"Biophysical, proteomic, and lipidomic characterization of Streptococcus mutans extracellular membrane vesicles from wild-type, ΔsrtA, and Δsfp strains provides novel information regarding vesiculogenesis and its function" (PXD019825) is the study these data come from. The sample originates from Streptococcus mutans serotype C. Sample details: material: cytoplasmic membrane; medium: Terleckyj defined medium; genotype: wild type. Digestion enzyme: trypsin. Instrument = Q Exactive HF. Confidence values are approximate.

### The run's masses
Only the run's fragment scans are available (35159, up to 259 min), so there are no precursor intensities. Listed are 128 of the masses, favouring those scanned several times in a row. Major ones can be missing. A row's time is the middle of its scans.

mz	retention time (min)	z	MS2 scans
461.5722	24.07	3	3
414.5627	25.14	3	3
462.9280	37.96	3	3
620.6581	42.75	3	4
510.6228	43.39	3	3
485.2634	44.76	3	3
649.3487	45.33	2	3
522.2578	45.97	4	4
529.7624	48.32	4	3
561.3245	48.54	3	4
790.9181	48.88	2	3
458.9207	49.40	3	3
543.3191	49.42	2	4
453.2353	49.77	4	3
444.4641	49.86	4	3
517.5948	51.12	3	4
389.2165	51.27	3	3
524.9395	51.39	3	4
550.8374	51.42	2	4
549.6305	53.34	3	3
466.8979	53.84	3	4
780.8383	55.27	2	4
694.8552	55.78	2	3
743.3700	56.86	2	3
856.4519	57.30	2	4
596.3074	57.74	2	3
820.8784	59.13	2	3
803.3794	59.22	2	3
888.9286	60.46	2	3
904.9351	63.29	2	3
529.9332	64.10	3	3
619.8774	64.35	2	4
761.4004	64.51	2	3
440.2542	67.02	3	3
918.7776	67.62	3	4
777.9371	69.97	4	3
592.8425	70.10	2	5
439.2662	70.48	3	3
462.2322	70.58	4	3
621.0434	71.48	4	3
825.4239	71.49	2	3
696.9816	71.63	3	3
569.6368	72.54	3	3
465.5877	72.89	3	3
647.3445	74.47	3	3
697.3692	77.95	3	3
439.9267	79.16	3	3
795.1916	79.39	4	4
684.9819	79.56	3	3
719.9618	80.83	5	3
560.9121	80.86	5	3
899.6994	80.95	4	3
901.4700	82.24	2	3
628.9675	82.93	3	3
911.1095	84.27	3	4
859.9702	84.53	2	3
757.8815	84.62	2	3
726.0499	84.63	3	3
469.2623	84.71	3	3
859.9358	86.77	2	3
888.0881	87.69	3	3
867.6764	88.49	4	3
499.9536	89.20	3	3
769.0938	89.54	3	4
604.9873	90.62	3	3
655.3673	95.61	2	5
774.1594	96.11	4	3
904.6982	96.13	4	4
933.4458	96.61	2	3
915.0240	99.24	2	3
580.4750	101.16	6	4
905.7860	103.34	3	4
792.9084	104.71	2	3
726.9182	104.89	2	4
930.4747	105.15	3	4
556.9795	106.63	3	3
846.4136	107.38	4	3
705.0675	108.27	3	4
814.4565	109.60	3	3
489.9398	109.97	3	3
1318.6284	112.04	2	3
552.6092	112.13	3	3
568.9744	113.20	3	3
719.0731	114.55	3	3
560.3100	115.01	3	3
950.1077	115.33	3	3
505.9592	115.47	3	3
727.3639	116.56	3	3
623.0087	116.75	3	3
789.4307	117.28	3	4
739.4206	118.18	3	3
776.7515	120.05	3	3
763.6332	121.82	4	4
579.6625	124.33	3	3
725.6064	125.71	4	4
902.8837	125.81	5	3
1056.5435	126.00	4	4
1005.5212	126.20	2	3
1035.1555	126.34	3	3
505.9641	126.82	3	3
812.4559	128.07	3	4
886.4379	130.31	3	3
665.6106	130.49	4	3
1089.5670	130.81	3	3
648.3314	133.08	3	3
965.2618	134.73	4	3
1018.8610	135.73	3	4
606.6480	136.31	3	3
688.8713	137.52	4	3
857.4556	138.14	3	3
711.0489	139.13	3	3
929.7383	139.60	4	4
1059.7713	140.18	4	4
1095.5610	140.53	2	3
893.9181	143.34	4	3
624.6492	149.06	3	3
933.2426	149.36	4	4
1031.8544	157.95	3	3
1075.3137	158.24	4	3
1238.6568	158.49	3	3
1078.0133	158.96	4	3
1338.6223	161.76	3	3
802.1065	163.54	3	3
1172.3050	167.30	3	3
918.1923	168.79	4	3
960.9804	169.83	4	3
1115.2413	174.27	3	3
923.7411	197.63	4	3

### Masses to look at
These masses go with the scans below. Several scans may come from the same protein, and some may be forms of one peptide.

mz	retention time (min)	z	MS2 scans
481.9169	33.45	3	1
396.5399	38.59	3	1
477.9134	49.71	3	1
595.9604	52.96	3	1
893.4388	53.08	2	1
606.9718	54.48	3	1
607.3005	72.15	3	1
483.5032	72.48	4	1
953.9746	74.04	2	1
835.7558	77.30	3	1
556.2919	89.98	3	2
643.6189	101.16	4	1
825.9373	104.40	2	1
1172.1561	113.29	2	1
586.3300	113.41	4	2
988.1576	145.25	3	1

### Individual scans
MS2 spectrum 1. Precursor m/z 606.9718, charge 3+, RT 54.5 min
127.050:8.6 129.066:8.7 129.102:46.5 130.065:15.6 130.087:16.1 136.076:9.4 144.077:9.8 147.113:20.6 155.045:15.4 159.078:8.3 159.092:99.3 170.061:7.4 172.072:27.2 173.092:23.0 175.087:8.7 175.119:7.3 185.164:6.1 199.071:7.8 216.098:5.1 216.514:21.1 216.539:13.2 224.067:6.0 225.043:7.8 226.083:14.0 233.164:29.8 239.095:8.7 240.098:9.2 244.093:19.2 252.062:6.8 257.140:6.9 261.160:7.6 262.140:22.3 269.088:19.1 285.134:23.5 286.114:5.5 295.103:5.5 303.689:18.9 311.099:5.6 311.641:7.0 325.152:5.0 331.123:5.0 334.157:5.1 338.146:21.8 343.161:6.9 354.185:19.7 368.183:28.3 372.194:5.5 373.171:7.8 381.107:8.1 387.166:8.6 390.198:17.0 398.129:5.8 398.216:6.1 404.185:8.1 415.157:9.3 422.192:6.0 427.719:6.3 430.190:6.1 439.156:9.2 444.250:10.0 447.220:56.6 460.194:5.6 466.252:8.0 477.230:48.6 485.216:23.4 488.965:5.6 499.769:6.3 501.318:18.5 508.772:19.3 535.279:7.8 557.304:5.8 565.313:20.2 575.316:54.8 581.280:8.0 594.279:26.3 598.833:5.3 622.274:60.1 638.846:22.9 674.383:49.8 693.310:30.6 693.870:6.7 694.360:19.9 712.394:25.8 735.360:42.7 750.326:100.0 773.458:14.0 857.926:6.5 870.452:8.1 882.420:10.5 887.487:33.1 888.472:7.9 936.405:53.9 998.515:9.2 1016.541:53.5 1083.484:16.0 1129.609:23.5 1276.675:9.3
Interpreted peaks:
m/z 147.113: y1 +K
m/z 390.198: y3 +NE
m/z 447.220: y4 +G
m/z 575.316: y5 +K
m/z 674.383: y6 +V
m/z 773.458: y7 +V
m/z 887.487: y8 +N
m/z 444.250: y8²⁺
m/z 1016.541: y9 +E
m/z 508.772: y9²⁺
m/z 1129.609: y10 +I
m/z 565.313: y10²⁺
m/z 1276.675: y11 +F
m/z 638.846: y11²⁺
m/z 172.072: b2 +NG
m/z 286.114: b3 +N
m/z 415.157: b4 +E
m/z 129.102: y1-H2O
m/z 130.087: y1-NH3
m/z 373.171: y3-NH3
m/z 430.190: y4-NH3
m/z 557.304: y5-H2O
m/z 998.515: y9-H2O
m/z 499.769: y9-H2O²⁺
m/z 693.870: y12-H2O²⁺
m/z 694.360: y12-NH3²⁺
m/z 155.045: b2-NH3
m/z 269.088: b3-NH3
m/z 398.129: b4-NH3
m/z 144.077: a2
m/z 325.152: internal ENV-H2O
m/z 343.161: internal ENV
Proposed sequence: NGNEQFIENVVKGNEK
Match probability: 99%
Likely co-fragmented peptide: AEHFHLFWGSESQDK [z=3] - y2 262.140, b3 338.146, y4 477.230, b4 485.216, b5 622.274, b6 735.360, y7 750.326, b7 882.420, y8 936.405

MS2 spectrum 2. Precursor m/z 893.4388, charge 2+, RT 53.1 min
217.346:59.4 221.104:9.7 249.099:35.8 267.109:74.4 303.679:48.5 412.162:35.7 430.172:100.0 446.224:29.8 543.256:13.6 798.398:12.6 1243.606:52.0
Interpreted peaks:
m/z 446.224: y4
m/z 1243.606: y12
m/z 267.109: b2 +EH
m/z 430.172: b3 +Y
m/z 543.256: b4 +L
m/z 249.099: b2-H2O
m/z 412.162: b3-H2O
Proposed sequence: EHYLPISSDGQLPDSK
Match probability: 90%

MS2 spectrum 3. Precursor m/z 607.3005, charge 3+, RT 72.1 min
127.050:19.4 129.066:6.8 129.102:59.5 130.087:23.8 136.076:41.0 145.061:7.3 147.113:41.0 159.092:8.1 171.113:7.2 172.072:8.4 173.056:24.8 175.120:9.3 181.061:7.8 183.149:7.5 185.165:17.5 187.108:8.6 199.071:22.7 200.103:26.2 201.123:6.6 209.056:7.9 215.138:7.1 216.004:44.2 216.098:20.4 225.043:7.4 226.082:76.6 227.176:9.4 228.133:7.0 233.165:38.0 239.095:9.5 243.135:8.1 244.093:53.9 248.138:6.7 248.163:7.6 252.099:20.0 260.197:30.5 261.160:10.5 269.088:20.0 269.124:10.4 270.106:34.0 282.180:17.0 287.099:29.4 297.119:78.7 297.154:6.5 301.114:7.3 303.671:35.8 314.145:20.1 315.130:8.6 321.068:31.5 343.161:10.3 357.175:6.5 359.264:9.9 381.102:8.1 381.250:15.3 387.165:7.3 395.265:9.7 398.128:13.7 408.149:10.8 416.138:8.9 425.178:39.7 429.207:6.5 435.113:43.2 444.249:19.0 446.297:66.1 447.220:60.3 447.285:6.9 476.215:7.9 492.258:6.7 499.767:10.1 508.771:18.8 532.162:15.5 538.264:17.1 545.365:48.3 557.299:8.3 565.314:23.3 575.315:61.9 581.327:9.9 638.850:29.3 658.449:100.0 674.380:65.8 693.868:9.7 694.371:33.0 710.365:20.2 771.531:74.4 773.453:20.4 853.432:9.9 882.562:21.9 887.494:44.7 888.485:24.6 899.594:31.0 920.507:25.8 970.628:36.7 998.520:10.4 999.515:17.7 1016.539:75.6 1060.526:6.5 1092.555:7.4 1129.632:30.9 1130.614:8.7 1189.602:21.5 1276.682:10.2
Compared with scan 1, this peptide measures about 0.99 Da heavier. The peaks in common include that scan's y8, y8²⁺, y9, y9²⁺, y10, y10²⁺, y11 and y11²⁺. Shifted by that mass: that scan's b2 to 173.056, b3 to 287.099, b4 to 416.138.
Interpreted peaks:
m/z 147.113: y1 +K
m/z 447.220: y4 +GNE
m/z 575.315: y5 +K
m/z 674.380: y6 +V
m/z 773.453: y7 +V
m/z 887.494: y8 +N
m/z 444.249: y8²⁺
m/z 1016.539: y9 +E
m/z 508.771: y9²⁺
m/z 1129.632: y10 +I
m/z 565.314: y10²⁺
m/z 1276.682: y11 +F
m/z 638.850: y11²⁺
m/z 173.056: b2 +N[Deamidated]G
m/z 287.099: b3 +N
m/z 416.138: b4 +E
m/z 129.102: y1-H2O
m/z 130.087: y1-NH3
m/z 429.207: y4-H2O
m/z 557.299: y5-H2O
m/z 998.520: y9-H2O
m/z 999.515: y9-NH3
m/z 499.767: y9-H2O²⁺
m/z 693.868: y12-H2O²⁺
m/z 694.371: y12-NH3²⁺
m/z 269.088: b3-H2O
m/z 398.128: b4-H2O
m/z 145.061: a2
m/z 301.114: internal GNE
m/z 343.161: internal ENV
m/z 357.175: internal IEN
Proposed sequence: N[Deamidated]GNEQFIENVVKGNEK
Match probability: 90%
Could also be: NGN[Deamidated]EQFIENVVKGNEK 5%
The site of the modification is ambiguous.

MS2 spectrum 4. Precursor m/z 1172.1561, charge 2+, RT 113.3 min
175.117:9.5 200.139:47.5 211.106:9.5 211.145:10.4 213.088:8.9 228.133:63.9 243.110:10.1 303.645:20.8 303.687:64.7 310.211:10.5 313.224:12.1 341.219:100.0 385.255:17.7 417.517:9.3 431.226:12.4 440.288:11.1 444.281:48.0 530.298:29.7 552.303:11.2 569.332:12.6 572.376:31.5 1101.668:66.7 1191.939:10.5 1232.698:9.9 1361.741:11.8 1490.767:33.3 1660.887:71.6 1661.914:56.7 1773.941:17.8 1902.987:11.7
Interpreted peaks:
m/z 444.281: y4
m/z 572.376: y5 +K
m/z 1101.668: y10
m/z 1232.698: y11 +M
m/z 1361.741: y12 +E
m/z 1490.767: y13 +E
m/z 1660.887: y15 +GL
m/z 1902.987: y17 +EL
m/z 228.133: b2 +NL
m/z 341.219: b3 +L
m/z 440.288: b4 +V
m/z 569.332: b5 +E
m/z 211.106: b2-NH3
m/z 552.303: b5-NH3
m/z 200.139: a2
m/z 313.224: a3
m/z 431.226: internal PAYV
m/z 530.298: internal PAYVV
Proposed sequence: NLLVELGLEEMPAYVVKPSIK via the M+1 peak
Match probability: 99%

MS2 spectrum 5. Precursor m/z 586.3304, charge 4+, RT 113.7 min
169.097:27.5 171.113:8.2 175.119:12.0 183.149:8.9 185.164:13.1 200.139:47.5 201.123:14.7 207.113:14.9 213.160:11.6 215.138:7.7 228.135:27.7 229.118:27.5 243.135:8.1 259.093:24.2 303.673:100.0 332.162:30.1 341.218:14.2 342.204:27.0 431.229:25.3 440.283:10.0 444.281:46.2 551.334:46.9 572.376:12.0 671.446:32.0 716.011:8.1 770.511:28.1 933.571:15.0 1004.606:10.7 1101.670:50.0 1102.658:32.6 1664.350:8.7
Interpreted peaks:
m/z 444.281: y4
m/z 572.376: y5 +K
m/z 671.446: y6 +V
m/z 770.511: y7 +V
m/z 933.571: y8 +Y
m/z 1004.606: y9 +A
m/z 1101.670: y10 +P
m/z 551.334: y10²⁺
m/z 228.135: b2 +NL
m/z 341.218: b3 +L
m/z 440.283: b4 +V
m/z 200.139: a2
m/z 169.097: internal PA
m/z 171.113: internal LG
m/z 185.164: internal LV-CO
m/z 201.123: internal SI
m/z 213.160: internal LV
m/z 215.138: internal EL-CO
m/z 229.118: internal VE
m/z 243.135: internal EL
m/z 259.093: internal EE
m/z 332.162: internal PAY
m/z 342.204: internal LVE
m/z 431.229: internal PAYV
Proposed sequence: NLLVELGLEEMPAYVVKPSIK
Match probability: 99%

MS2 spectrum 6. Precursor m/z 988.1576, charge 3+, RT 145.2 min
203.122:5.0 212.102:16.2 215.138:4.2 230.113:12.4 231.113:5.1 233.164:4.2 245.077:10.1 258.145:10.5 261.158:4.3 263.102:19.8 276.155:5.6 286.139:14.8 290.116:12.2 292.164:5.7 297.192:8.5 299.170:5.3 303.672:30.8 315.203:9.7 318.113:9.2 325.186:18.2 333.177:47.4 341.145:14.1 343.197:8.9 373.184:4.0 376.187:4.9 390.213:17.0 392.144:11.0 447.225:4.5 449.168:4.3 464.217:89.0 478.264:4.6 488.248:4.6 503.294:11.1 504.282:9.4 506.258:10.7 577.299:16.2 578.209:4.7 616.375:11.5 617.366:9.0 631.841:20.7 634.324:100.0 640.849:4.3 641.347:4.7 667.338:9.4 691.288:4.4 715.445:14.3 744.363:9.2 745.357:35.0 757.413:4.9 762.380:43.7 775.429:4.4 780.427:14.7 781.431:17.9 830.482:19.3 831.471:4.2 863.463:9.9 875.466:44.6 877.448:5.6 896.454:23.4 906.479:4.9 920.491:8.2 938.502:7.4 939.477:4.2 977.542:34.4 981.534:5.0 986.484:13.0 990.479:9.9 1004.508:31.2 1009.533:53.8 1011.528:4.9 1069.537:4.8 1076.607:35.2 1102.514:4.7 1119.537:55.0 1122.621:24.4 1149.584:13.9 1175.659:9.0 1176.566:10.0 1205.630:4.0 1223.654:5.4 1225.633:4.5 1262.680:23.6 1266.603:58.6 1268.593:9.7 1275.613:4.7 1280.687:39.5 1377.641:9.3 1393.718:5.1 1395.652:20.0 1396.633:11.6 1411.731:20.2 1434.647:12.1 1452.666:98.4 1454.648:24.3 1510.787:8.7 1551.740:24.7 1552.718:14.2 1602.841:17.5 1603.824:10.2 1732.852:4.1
Interpreted peaks:
m/z 276.155: y2 +EK
m/z 333.177: y3 +G
m/z 464.217: y4 +M
m/z 577.299: y5 +I
m/z 634.324: y6 +G
m/z 762.380: y7 +Q
m/z 875.466: y8 +L
m/z 1004.508: y9 +E
m/z 1119.537: y10 +D
m/z 1266.603: y11 +F
m/z 1395.652: y12 +E
m/z 1452.666: y13 +G
m/z 1551.740: y14 +V
m/z 230.113: b3 +AAS
m/z 343.197: b4 +I
m/z 506.258: b5 +Y
m/z 781.431: b7 +KF
m/z 896.454: b8 +D
m/z 1009.533: b9 +L
m/z 1122.621: b10 +L
m/z 1223.654: b11 +T
m/z 1280.687: b12 +G
m/z 640.849: b12²⁺
m/z 1411.731: b13 +M
m/z 1510.787: b14 +V
m/z 258.145: y2-H2O
m/z 744.363: y7-H2O
m/z 745.357: y7-NH3
m/z 373.184: y7-NH3²⁺
m/z 1102.514: y10-NH3
m/z 1377.641: y12-H2O
m/z 1434.647: y13-H2O
m/z 212.102: b3-H2O
m/z 325.186: b4-H2O
m/z 488.248: b5-H2O
m/z 1262.680: b12-H2O
m/z 631.841: b12-H2O²⁺
m/z 1393.718: b13-H2O
m/z 315.203: a4
m/z 478.264: a5
m/z 981.534: a9
m/z 215.138: internal LT
m/z 245.077: internal DE
m/z 263.102: internal FD
m/z 286.139: internal VGE
m/z 290.116: internal TGM
m/z 292.164: internal YK
m/z 299.170: internal LQG
m/z 318.113: internal MGE
m/z 392.144: internal EFD
m/z 449.168: internal GEFD
m/z 504.282: internal KFDL
m/z 641.347: b12²⁺ isotope
Proposed sequence: AASIYKFDLLTGMVGEFDELQGIMGEK
Match probability: 99%
Likely co-fragmented peptide: LFDQTGKEAGEVTLNDAIFGIEPNESVVFDVIISQR [z=4] - b2 261.158, b3 376.187, y4 503.294, y5 616.375, y6 715.445, y8 977.542, y9 1076.607, b12 1275.613, y14 1602.841

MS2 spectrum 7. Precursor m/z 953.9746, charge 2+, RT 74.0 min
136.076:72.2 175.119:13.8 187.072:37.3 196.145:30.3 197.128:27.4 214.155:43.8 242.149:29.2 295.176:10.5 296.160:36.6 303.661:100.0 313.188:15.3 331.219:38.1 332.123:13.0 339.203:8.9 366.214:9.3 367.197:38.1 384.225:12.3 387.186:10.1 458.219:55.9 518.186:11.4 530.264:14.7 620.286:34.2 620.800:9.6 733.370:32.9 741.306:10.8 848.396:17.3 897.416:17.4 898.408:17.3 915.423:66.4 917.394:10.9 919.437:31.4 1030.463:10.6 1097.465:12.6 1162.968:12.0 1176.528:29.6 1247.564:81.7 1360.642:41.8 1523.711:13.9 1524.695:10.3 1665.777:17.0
Interpreted peaks:
m/z 620.286: y5
m/z 733.370: y6 +L
m/z 848.396: y7 +D
m/z 919.437: y8 +A
m/z 1176.528: y10 +EQ
m/z 1247.564: y11 +A
m/z 1360.642: y12 +L
m/z 1523.711: y13 +Y
m/z 1665.777: y15 +AA
m/z 242.149: b2 +QI
m/z 313.188: b3 +A
m/z 384.225: b4 +A
m/z 387.186: y3-NH3
m/z 1030.463: y9-NH3
m/z 295.176: b3-H2O
m/z 296.160: b3-NH3
m/z 366.214: b4-H2O
m/z 367.197: b4-NH3
m/z 530.264: b5-NH3
m/z 214.155: a2
m/z 187.072: internal AD
m/z 458.219: internal LTDQ
m/z 136.076: imm(Y)
Proposed sequence: QIAAYLAEQADLTDQEK
Match probability: 99%

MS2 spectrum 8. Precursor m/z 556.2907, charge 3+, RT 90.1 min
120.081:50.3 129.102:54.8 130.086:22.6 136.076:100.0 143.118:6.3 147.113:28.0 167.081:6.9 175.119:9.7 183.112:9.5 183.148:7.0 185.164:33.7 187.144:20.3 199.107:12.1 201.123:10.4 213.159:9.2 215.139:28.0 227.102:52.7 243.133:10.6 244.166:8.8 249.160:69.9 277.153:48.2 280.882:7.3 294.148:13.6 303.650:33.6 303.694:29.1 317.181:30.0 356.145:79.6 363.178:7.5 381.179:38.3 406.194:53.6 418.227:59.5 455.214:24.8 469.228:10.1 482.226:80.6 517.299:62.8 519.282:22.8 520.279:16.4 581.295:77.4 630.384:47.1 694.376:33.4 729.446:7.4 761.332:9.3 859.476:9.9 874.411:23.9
Interpreted peaks:
m/z 147.113: y1 +K
m/z 294.148: y2 +M[Oxidation]
m/z 381.179: y3 +S
m/z 482.226: y4 +T
m/z 581.295: y5 +V
m/z 694.376: y6 +L
m/z 277.153: b2 +YL
m/z 406.194: b3 +E
m/z 519.282: b4 +L
m/z 874.411: b7 +PEE
m/z 129.102: y1-H2O
m/z 130.086: y1-NH3
m/z 317.181: y3-CH4SO
m/z 418.227: y4-CH4SO
m/z 517.299: y5-CH4SO
m/z 630.384: y6-CH4SO
m/z 729.446: y7-CH4SO
m/z 249.160: a2
m/z 183.112: internal VT-H2O
m/z 185.164: internal VL-CO
m/z 199.107: internal PE-CO
m/z 201.123: internal VT
m/z 213.159: internal VL
m/z 215.139: internal LE-CO
m/z 227.102: internal PE
m/z 243.133: internal LE
m/z 356.145: internal PEE
m/z 455.214: internal PEEV
m/z 469.228: internal ELPE
m/z 136.076: imm(Y)
Proposed sequence: YLELPEEVLVTSM[Oxidation]K
Match probability: 99%

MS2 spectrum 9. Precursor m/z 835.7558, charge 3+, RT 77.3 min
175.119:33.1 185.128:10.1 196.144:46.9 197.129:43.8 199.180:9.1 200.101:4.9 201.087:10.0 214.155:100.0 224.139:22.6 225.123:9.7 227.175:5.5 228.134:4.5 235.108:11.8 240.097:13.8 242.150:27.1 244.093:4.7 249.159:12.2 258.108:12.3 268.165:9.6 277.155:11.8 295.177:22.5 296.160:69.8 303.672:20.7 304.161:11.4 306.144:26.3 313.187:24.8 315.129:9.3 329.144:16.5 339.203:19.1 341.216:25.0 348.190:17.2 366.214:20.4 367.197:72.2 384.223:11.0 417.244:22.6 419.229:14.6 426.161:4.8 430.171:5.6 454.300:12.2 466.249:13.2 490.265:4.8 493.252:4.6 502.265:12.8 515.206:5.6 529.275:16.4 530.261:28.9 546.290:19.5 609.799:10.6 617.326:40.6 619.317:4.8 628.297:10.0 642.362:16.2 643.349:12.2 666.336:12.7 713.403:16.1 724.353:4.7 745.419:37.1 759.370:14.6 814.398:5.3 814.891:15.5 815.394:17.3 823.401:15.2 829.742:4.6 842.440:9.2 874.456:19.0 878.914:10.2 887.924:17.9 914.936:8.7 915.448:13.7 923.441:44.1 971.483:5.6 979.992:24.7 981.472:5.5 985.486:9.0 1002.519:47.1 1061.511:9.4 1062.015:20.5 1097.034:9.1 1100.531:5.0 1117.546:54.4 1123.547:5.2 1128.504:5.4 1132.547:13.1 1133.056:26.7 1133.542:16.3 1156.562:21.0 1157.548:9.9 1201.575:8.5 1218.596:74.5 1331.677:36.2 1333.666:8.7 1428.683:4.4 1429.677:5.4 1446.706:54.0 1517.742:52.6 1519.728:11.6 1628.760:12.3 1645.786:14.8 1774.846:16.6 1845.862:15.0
Compared with scan 7, this peptide measures about 598.31 Da heavier. Shared peaks include scan 7's b2, b3 and b4. Shifted by that mass: scan 7's y5 to 1218.596 (y10 here), y6 to 1331.677 (y11 here), y7 to 1446.706 (y12 here), y8 to 1517.742 (y13 here), y10 to 1774.846 (y15 here).
Interpreted peaks:
m/z 175.119: y1 +R
m/z 304.161: y2 +E
m/z 417.244: y3 +I
m/z 546.290: y4 +E
m/z 617.326: y5 +A
m/z 745.419: y6 +K
m/z 874.456: y7 +E
m/z 1002.519: y8 +Q
m/z 1117.546: y9 +D
m/z 1218.596: y10 +T
m/z 609.799: y10²⁺
m/z 1331.677: y11 +L
m/z 666.336: y11²⁺
m/z 1446.706: y12 +D
m/z 1517.742: y13 +A
m/z 759.370: y13²⁺
m/z 1645.786: y14 +Q
m/z 823.401: y14²⁺
m/z 1774.846: y15 +E
m/z 887.924: y15²⁺
m/z 1845.862: y16 +A
m/z 923.441: y16²⁺
m/z 979.992: y17²⁺ +L
m/z 1061.511: y18²⁺ +Y
m/z 1097.034: y19²⁺ +A
m/z 1132.547: y20²⁺ +A
m/z 242.150: b2 +QI
m/z 313.187: b3 +A
m/z 384.223: b4 +A
m/z 985.486: y8-NH3
m/z 493.252: y8-NH3²⁺
m/z 1100.531: y9-NH3
m/z 1201.575: y10-NH3
m/z 1428.683: y12-H2O
m/z 1429.677: y12-NH3
m/z 1628.760: y14-NH3
m/z 814.398: y14-H2O²⁺
m/z 814.891: y14-NH3²⁺
m/z 878.914: y15-H2O²⁺
m/z 914.936: y16-NH3²⁺
m/z 1123.547: y20-H2O²⁺
m/z 224.139: b2-H2O
m/z 225.123: b2-NH3
m/z 295.177: b3-H2O
m/z 296.160: b3-NH3
m/z 366.214: b4-H2O
m/z 367.197: b4-NH3
m/z 529.275: b5-H2O
m/z 530.261: b5-NH3
m/z 642.362: b6-H2O
m/z 643.349: b6-NH3
m/z 713.403: b7-H2O
m/z 842.440: b8-H2O
m/z 971.483: b9-NH3
m/z 1156.562: b11-H2O
m/z 1157.548: b11-NH3
m/z 214.155: a2
m/z 829.742: precursor-H2O³⁺
m/z 185.128: internal IA
m/z 200.101: internal QA
m/z 201.087: internal AE
m/z 235.108: internal AY
m/z 240.097: internal EQ-H2O
m/z 244.093: internal DQ
m/z 249.159: internal YL-CO
m/z 258.108: internal EQ
m/z 277.155: internal YL
m/z 306.144: internal AAY
m/z 315.129: internal QAD
m/z 329.144: internal AEQ
m/z 348.190: internal AYL
m/z 419.229: internal IAAY
m/z 815.394: y14-NH3²⁺ isotope
m/z 1062.015: y18²⁺ isotope
m/z 1133.056: y20²⁺ isotope
Proposed sequence: QIAAYLAEQADLTDQEKAEIER
Match probability: 99%

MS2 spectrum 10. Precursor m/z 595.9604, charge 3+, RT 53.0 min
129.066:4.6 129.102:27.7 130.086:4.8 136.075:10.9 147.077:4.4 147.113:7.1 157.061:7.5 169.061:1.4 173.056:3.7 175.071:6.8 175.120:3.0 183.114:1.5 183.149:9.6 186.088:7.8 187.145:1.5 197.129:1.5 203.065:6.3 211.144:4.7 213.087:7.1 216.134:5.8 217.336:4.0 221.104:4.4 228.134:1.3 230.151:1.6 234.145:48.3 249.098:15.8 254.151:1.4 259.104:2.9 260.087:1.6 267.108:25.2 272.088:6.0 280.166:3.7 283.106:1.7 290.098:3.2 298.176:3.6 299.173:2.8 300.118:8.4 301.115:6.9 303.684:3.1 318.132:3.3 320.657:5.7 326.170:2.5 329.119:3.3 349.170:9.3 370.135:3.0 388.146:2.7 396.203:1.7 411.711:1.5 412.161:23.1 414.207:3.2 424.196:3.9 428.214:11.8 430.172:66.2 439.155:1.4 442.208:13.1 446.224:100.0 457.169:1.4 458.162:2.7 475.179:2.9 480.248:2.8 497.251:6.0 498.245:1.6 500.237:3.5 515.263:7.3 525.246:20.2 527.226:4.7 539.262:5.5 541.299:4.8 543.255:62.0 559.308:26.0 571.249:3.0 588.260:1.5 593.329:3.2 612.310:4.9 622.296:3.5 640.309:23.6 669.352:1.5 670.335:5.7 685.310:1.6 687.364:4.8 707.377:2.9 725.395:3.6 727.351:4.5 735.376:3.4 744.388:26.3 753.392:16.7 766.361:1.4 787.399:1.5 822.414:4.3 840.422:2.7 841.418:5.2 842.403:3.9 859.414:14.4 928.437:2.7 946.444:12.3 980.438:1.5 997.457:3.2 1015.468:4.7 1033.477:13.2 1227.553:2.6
The same neutral mass as scan 2, at another charge and at about the same time. Shared peaks include scan 2's b2, b3, b4 and y4.
Interpreted peaks:
m/z 147.113: y1 +K
m/z 234.145: y2 +S
m/z 349.170: y3 +D
m/z 446.224: y4 +P
m/z 559.308: y5 +L
m/z 687.364: y6 +Q
m/z 744.388: y7 +G
m/z 859.414: y8 +D
m/z 946.444: y9 +S
m/z 1033.477: y10 +S
m/z 267.108: b2 +EH
m/z 430.172: b3 +Y
m/z 543.255: b4 +L
m/z 640.309: b5 +P
m/z 320.657: b5²⁺
m/z 753.392: b6 +I
m/z 840.422: b7 +S
m/z 1227.553: b11
m/z 129.102: y1-H2O
m/z 130.086: y1-NH3
m/z 216.134: y2-H2O
m/z 428.214: y4-H2O
m/z 541.299: y5-H2O
m/z 669.352: y6-H2O
m/z 670.335: y6-NH3
m/z 928.437: y9-H2O
m/z 1015.468: y10-H2O
m/z 249.098: b2-H2O
m/z 412.161: b3-H2O
m/z 525.246: b4-H2O
m/z 622.296: b5-H2O
m/z 735.376: b6-H2O
m/z 822.414: b7-H2O
m/z 411.711: b7-H2O²⁺
m/z 515.263: a4
m/z 612.310: a5
m/z 725.395: a6
m/z 147.077: internal SS-CO
m/z 157.061: internal SS-H2O
m/z 173.056: internal DG
m/z 175.071: internal SS
m/z 183.149: internal LP-CO
m/z 186.088: internal GQ
m/z 203.065: internal SD
m/z 211.144: internal LP
m/z 213.087: internal PD
m/z 260.087: internal SDG
m/z 272.088: internal SSD-H2O
m/z 280.166: internal PIS-H2O
m/z 290.098: internal SSD
m/z 298.176: internal PIS
m/z 299.173: internal GQL
m/z 300.118: internal PDS
m/z 301.115: internal DGQ
m/z 326.170: internal LPD
m/z 388.146: internal SDGQ
m/z 500.237: internal PISSD
m/z 136.075: imm(Y)
Proposed sequence: EHYLPISSDGQLPDSK
Match probability: 99%

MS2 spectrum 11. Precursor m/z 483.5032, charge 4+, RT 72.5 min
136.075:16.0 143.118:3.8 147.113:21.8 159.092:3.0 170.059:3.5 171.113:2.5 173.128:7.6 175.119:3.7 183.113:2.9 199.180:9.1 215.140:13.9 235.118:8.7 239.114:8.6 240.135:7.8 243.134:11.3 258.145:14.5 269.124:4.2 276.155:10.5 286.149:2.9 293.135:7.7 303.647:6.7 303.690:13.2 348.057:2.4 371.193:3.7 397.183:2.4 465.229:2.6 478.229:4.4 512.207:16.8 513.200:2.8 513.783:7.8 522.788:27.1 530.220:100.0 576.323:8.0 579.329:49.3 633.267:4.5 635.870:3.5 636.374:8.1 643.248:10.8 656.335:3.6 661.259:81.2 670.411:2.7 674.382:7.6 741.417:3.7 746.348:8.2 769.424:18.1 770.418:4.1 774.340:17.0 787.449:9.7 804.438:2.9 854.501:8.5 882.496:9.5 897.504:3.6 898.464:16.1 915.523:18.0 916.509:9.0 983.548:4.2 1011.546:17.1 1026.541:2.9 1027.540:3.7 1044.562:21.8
Interpreted peaks:
m/z 147.113: y1 +K
m/z 276.155: y2 +E
m/z 674.382: y5 +REI
m/z 915.523: y7 +QI
m/z 1044.562: y8 +E
m/z 522.788: y8²⁺
m/z 579.329: y9²⁺ +I
m/z 635.870: y10²⁺ +I
m/z 286.149: b2 +ER
m/z 530.220: b4 +ED
m/z 661.259: b5 +M
m/z 774.340: b6 +I
m/z 258.145: y2-H2O
m/z 1027.540: y8-NH3
m/z 513.783: y8-H2O²⁺
m/z 269.124: b2-NH3
m/z 397.183: b3-H2O
m/z 512.207: b4-H2O
m/z 643.248: b5-H2O
m/z 633.267: a5
m/z 746.348: a6
m/z 215.140: internal IE-CO
m/z 243.134: internal IE
m/z 371.193: internal IEQ
Proposed sequence: EREDMIIEQIREIEK
Match probability: 99%

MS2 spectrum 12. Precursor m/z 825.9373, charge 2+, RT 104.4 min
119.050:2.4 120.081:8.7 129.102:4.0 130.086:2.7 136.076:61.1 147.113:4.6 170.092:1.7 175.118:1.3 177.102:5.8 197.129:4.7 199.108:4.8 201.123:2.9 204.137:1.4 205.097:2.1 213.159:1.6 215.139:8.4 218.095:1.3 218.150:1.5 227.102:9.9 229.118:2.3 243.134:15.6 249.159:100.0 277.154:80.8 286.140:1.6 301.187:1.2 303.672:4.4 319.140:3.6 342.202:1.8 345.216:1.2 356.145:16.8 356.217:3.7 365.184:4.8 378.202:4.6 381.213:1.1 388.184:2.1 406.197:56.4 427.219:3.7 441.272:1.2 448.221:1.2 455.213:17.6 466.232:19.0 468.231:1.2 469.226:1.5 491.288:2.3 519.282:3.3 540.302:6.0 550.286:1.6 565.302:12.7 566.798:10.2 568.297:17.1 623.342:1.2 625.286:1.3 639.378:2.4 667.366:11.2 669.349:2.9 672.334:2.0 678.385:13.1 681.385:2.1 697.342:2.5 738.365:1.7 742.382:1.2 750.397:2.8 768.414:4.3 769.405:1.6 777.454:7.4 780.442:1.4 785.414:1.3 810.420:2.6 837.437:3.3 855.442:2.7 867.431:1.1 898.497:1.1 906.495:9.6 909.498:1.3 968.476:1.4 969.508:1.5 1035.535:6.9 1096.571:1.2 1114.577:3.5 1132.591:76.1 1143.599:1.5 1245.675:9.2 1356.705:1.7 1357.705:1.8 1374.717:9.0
Against scan 8, the neutral mass is about 15.99 Da lighter. Shared peaks include scan 8's b2, b3, b4 and y1. Shifted by that mass: that scan's y3 to 365.184, y4 to 466.232, y5 to 565.302, y6 to 678.385.
Interpreted peaks:
m/z 147.113: y1 +K
m/z 365.184: y3 +SM
m/z 466.232: y4 +T
m/z 565.302: y5 +V
m/z 678.385: y6 +L
m/z 777.454: y7 +V
m/z 906.495: y8 +E
m/z 1035.535: y9 +E
m/z 1132.591: y10 +P
m/z 566.798: y10²⁺
m/z 1245.675: y11 +L
m/z 623.342: y11²⁺
m/z 1374.717: y12 +E
m/z 277.154: b2 +YL
m/z 406.197: b3 +E
m/z 519.282: b4 +L
m/z 129.102: y1-H2O
m/z 130.086: y1-NH3
m/z 448.221: y4-H2O
m/z 1114.577: y10-H2O
m/z 1356.705: y12-H2O
m/z 388.184: b3-H2O
m/z 249.159: a2
m/z 378.202: a3
m/z 491.288: a4
m/z 199.108: internal PE-CO
m/z 201.123: internal VT
m/z 213.159: internal VL
m/z 215.139: internal LE-CO
m/z 227.102: internal PE
m/z 229.118: internal EV
m/z 243.134: internal LE
m/z 342.202: internal EVL
m/z 356.145: internal PEE
m/z 356.217: internal LEL
m/z 441.272: internal EVLV
m/z 455.213: internal PEEV
m/z 469.226: internal ELPE
m/z 568.297: internal PEEVL
m/z 667.366: internal PEEVLV
m/z 136.076: imm(Y)
m/z 1357.705: y12-H2O isotope
Proposed sequence: YLELPEEVLVTSMK
Match probability: 99%
Likely co-fragmented peptide: GFNMLDLGANAENTAHHLHQYAILGSFYAK [z=4] - b2 205.097, y2 218.150, b3 319.140, y3 381.213, y6 672.334, y7 785.414, y8 898.497

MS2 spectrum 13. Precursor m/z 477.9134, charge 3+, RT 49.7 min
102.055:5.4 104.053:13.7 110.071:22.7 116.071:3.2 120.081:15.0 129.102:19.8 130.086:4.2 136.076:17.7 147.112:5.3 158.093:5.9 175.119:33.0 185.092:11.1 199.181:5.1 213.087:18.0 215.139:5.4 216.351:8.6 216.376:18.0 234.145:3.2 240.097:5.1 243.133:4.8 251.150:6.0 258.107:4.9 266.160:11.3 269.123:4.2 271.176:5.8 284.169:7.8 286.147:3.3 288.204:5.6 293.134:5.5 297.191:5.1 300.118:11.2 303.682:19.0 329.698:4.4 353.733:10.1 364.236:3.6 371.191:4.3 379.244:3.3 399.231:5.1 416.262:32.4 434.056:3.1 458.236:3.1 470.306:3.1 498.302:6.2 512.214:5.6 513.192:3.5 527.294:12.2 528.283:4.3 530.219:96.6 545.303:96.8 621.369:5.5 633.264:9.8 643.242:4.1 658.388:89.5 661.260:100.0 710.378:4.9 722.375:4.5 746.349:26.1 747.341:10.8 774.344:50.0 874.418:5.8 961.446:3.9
Against scan 11, this peptide measures about 499.27 Da lighter. Shared peaks include that scan's b4, b5 and b6. Shifted by that mass, divided by the ion's charge: that scan's y5 to 175.119 (y1 here), y7 to 416.262 (y3 here), y8 to 545.303 (y4 here), y9²⁺ to 329.698 (y5²⁺ here).
Interpreted peaks:
m/z 175.119: y1 +R
m/z 288.204: y2 +I
m/z 416.262: y3 +Q
m/z 545.303: y4 +E
m/z 658.388: y5 +I
m/z 329.698: y5²⁺
m/z 530.219: b4
m/z 661.260: b5 +M
m/z 774.344: b6 +I
m/z 158.093: y1-NH3
m/z 271.176: y2-NH3
m/z 399.231: y3-NH3
m/z 527.294: y4-H2O
m/z 269.123: b2-NH3
m/z 512.214: b4-H2O
m/z 513.192: b4-NH3
m/z 102.055: a1
m/z 633.264: a5
m/z 746.349: a6
m/z 215.139: internal IE-CO
m/z 240.097: internal EQ-H2O
m/z 243.133: internal IE
m/z 258.107: internal EQ
m/z 371.191: internal IEQ
m/z 104.053: imm(M)
Proposed sequence: EREDMIIEQIR
Match probability: 99%

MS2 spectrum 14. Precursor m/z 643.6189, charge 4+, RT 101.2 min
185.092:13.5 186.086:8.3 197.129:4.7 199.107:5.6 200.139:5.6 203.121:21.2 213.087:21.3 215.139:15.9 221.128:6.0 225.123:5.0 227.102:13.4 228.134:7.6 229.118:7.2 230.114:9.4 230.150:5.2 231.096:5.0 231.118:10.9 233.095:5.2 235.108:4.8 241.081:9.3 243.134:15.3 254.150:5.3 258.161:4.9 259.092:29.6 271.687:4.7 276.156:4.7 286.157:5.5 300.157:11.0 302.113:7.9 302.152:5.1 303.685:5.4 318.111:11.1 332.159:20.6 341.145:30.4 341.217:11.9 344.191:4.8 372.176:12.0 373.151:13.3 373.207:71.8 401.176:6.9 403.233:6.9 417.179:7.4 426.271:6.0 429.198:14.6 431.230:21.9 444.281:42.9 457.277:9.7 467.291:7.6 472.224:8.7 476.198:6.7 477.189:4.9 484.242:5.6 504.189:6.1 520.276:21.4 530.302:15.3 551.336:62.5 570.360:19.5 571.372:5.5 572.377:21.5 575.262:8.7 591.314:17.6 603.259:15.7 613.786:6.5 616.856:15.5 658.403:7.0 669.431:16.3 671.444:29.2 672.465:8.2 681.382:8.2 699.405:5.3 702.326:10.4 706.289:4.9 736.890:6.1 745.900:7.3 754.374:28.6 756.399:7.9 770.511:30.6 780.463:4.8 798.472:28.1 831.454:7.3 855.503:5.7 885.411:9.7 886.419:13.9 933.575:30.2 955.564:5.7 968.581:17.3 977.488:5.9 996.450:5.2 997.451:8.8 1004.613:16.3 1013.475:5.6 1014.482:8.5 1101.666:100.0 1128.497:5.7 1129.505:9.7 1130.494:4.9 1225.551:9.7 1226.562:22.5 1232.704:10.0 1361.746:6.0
Compared with scan 5, this peptide measures about 229.15 Da heavier. The peaks in common include scan 5's y4, y5, y6, y7, y8, y9, y10 and y10²⁺. Shifted by that mass: scan 5's b3 to 570.360 (b5 here), b4 to 669.431 (b6 here).
Interpreted peaks:
m/z 444.281: y4
m/z 572.377: y5 +K
m/z 671.444: y6 +V
m/z 770.511: y7 +V
m/z 933.575: y8 +Y
m/z 467.291: y8²⁺
m/z 1004.613: y9 +A
m/z 1101.666: y10 +P
m/z 551.336: y10²⁺
m/z 1232.704: y11 +M
m/z 616.856: y11²⁺
m/z 1361.746: y12 +E
m/z 681.382: y12²⁺
m/z 745.900: y13²⁺ +E
m/z 230.150: b2 +TK
m/z 344.191: b3 +N
m/z 457.277: b4 +L
m/z 570.360: b5 +L
m/z 669.431: b6 +V
m/z 798.472: b7 +E
m/z 968.581: b9 +LG
m/z 426.271: y4-H2O
m/z 736.890: y13-H2O²⁺
m/z 780.463: b7-H2O
m/z 300.157: internal ELG
m/z 332.159: internal PAY
m/z 341.217: internal NLL
m/z 372.176: internal LEE
m/z 429.198: internal GLEE
m/z 431.230: internal PAYV
Proposed sequence: TKNLLVELGLEEMPAYVVKPSIK
Match probability: 99%
Likely co-fragmented peptide: VMADWVPDQMYAFPEK [z=3] - b2 231.118, y2 276.156, b3 302.152, y3 373.207, b4 417.179, y4 520.276, y5 591.314, b5 603.259, b6 702.326, y6 754.374, y7 885.411, y8 1013.475, y9 1128.497, y10 1225.551

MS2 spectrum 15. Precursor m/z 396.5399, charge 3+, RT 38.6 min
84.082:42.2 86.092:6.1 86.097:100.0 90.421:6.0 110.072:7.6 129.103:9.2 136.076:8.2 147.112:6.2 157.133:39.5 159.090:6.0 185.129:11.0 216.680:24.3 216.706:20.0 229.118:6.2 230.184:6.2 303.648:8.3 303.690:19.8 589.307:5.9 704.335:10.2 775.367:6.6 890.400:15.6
Interpreted peaks:
m/z 147.112: y1 +K
m/z 589.307: y5
m/z 704.335: y6 +D
m/z 775.367: y7 +A
m/z 890.400: y8 +D
m/z 185.129: b2 +IA
m/z 129.103: y1-H2O
m/z 157.133: a2
m/z 229.118: internal LD
m/z 84.082: imm(K-NH3)
m/z 86.097: imm(L/I)
m/z 110.072: imm(H)
Proposed sequence: IALDADGHFTK
Match probability: 99%

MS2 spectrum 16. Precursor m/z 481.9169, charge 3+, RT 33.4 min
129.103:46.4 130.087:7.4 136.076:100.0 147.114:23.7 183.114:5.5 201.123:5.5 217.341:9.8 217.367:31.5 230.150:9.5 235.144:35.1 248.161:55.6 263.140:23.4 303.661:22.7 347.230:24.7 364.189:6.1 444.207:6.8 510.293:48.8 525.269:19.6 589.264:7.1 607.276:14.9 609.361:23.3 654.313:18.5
Interpreted peaks:
m/z 147.114: y1 +K
m/z 248.161: y2 +T
m/z 347.230: y3 +V
m/z 510.293: y4 +Y
m/z 609.361: y5 +V
m/z 129.103: y1-H2O
m/z 130.087: y1-NH3
m/z 230.150: y2-H2O
m/z 525.269: b5-H2O
m/z 263.140: b5-H2O²⁺
m/z 654.313: b6-H2O
m/z 201.123: a2
m/z 364.189: internal YVT
m/z 444.207: internal KGEE
m/z 136.076: imm(Y)
Proposed sequence: EVKGEEYVYVTK
Match probability: 90%

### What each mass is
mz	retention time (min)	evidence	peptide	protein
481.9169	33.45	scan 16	EVKGEEYVYVTK	glyS
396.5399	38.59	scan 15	IALDADGHFTK	glyS
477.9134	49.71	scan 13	EREDMIIEQIR	glyS
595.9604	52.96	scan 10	EHYLPISSDGQLPDSK	glyS
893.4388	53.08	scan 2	EHYLPISSDGQLPDSK	glyS
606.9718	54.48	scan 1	NGNEQFIENVVKGNEK	glyS
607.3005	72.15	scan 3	N[Deamidated]GNEQFIENVVKGNEK (site uncertain)	glyS
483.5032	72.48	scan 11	EREDMIIEQIREIEK	glyS
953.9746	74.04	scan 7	QIAAYLAEQADLTDQEK	glyS
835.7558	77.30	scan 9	QIAAYLAEQADLTDQEKAEIER	glyS
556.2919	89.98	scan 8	YLELPEEVLVTSM[Oxidation]K	glyS
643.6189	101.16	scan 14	TKNLLVELGLEEMPAYVVKPSIK	glyS
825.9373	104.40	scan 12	YLELPEEVLVTSMK	glyS
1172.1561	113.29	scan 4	NLLVELGLEEMPAYVVKPSIK via the M+1 peak	glyS
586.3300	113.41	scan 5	NLLVELGLEEMPAYVVKPSIK	glyS
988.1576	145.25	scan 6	AASIYKFDLLTGMVGEFDELQGIMGEK	glyS

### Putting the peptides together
- Scans 1, 2, 3, 4, 5, 6, 7, 8, 9, 10, 11, 12, 13, 14, 15 and 16: 12 peptides of Glycine--tRNA ligase beta subunit (glyS, Q8CWY5). These scans cover residues 2-24, 78-88, 108-119, 217-231, 265-278, 302-317, 366-414 and 431-446 of its 679 residues.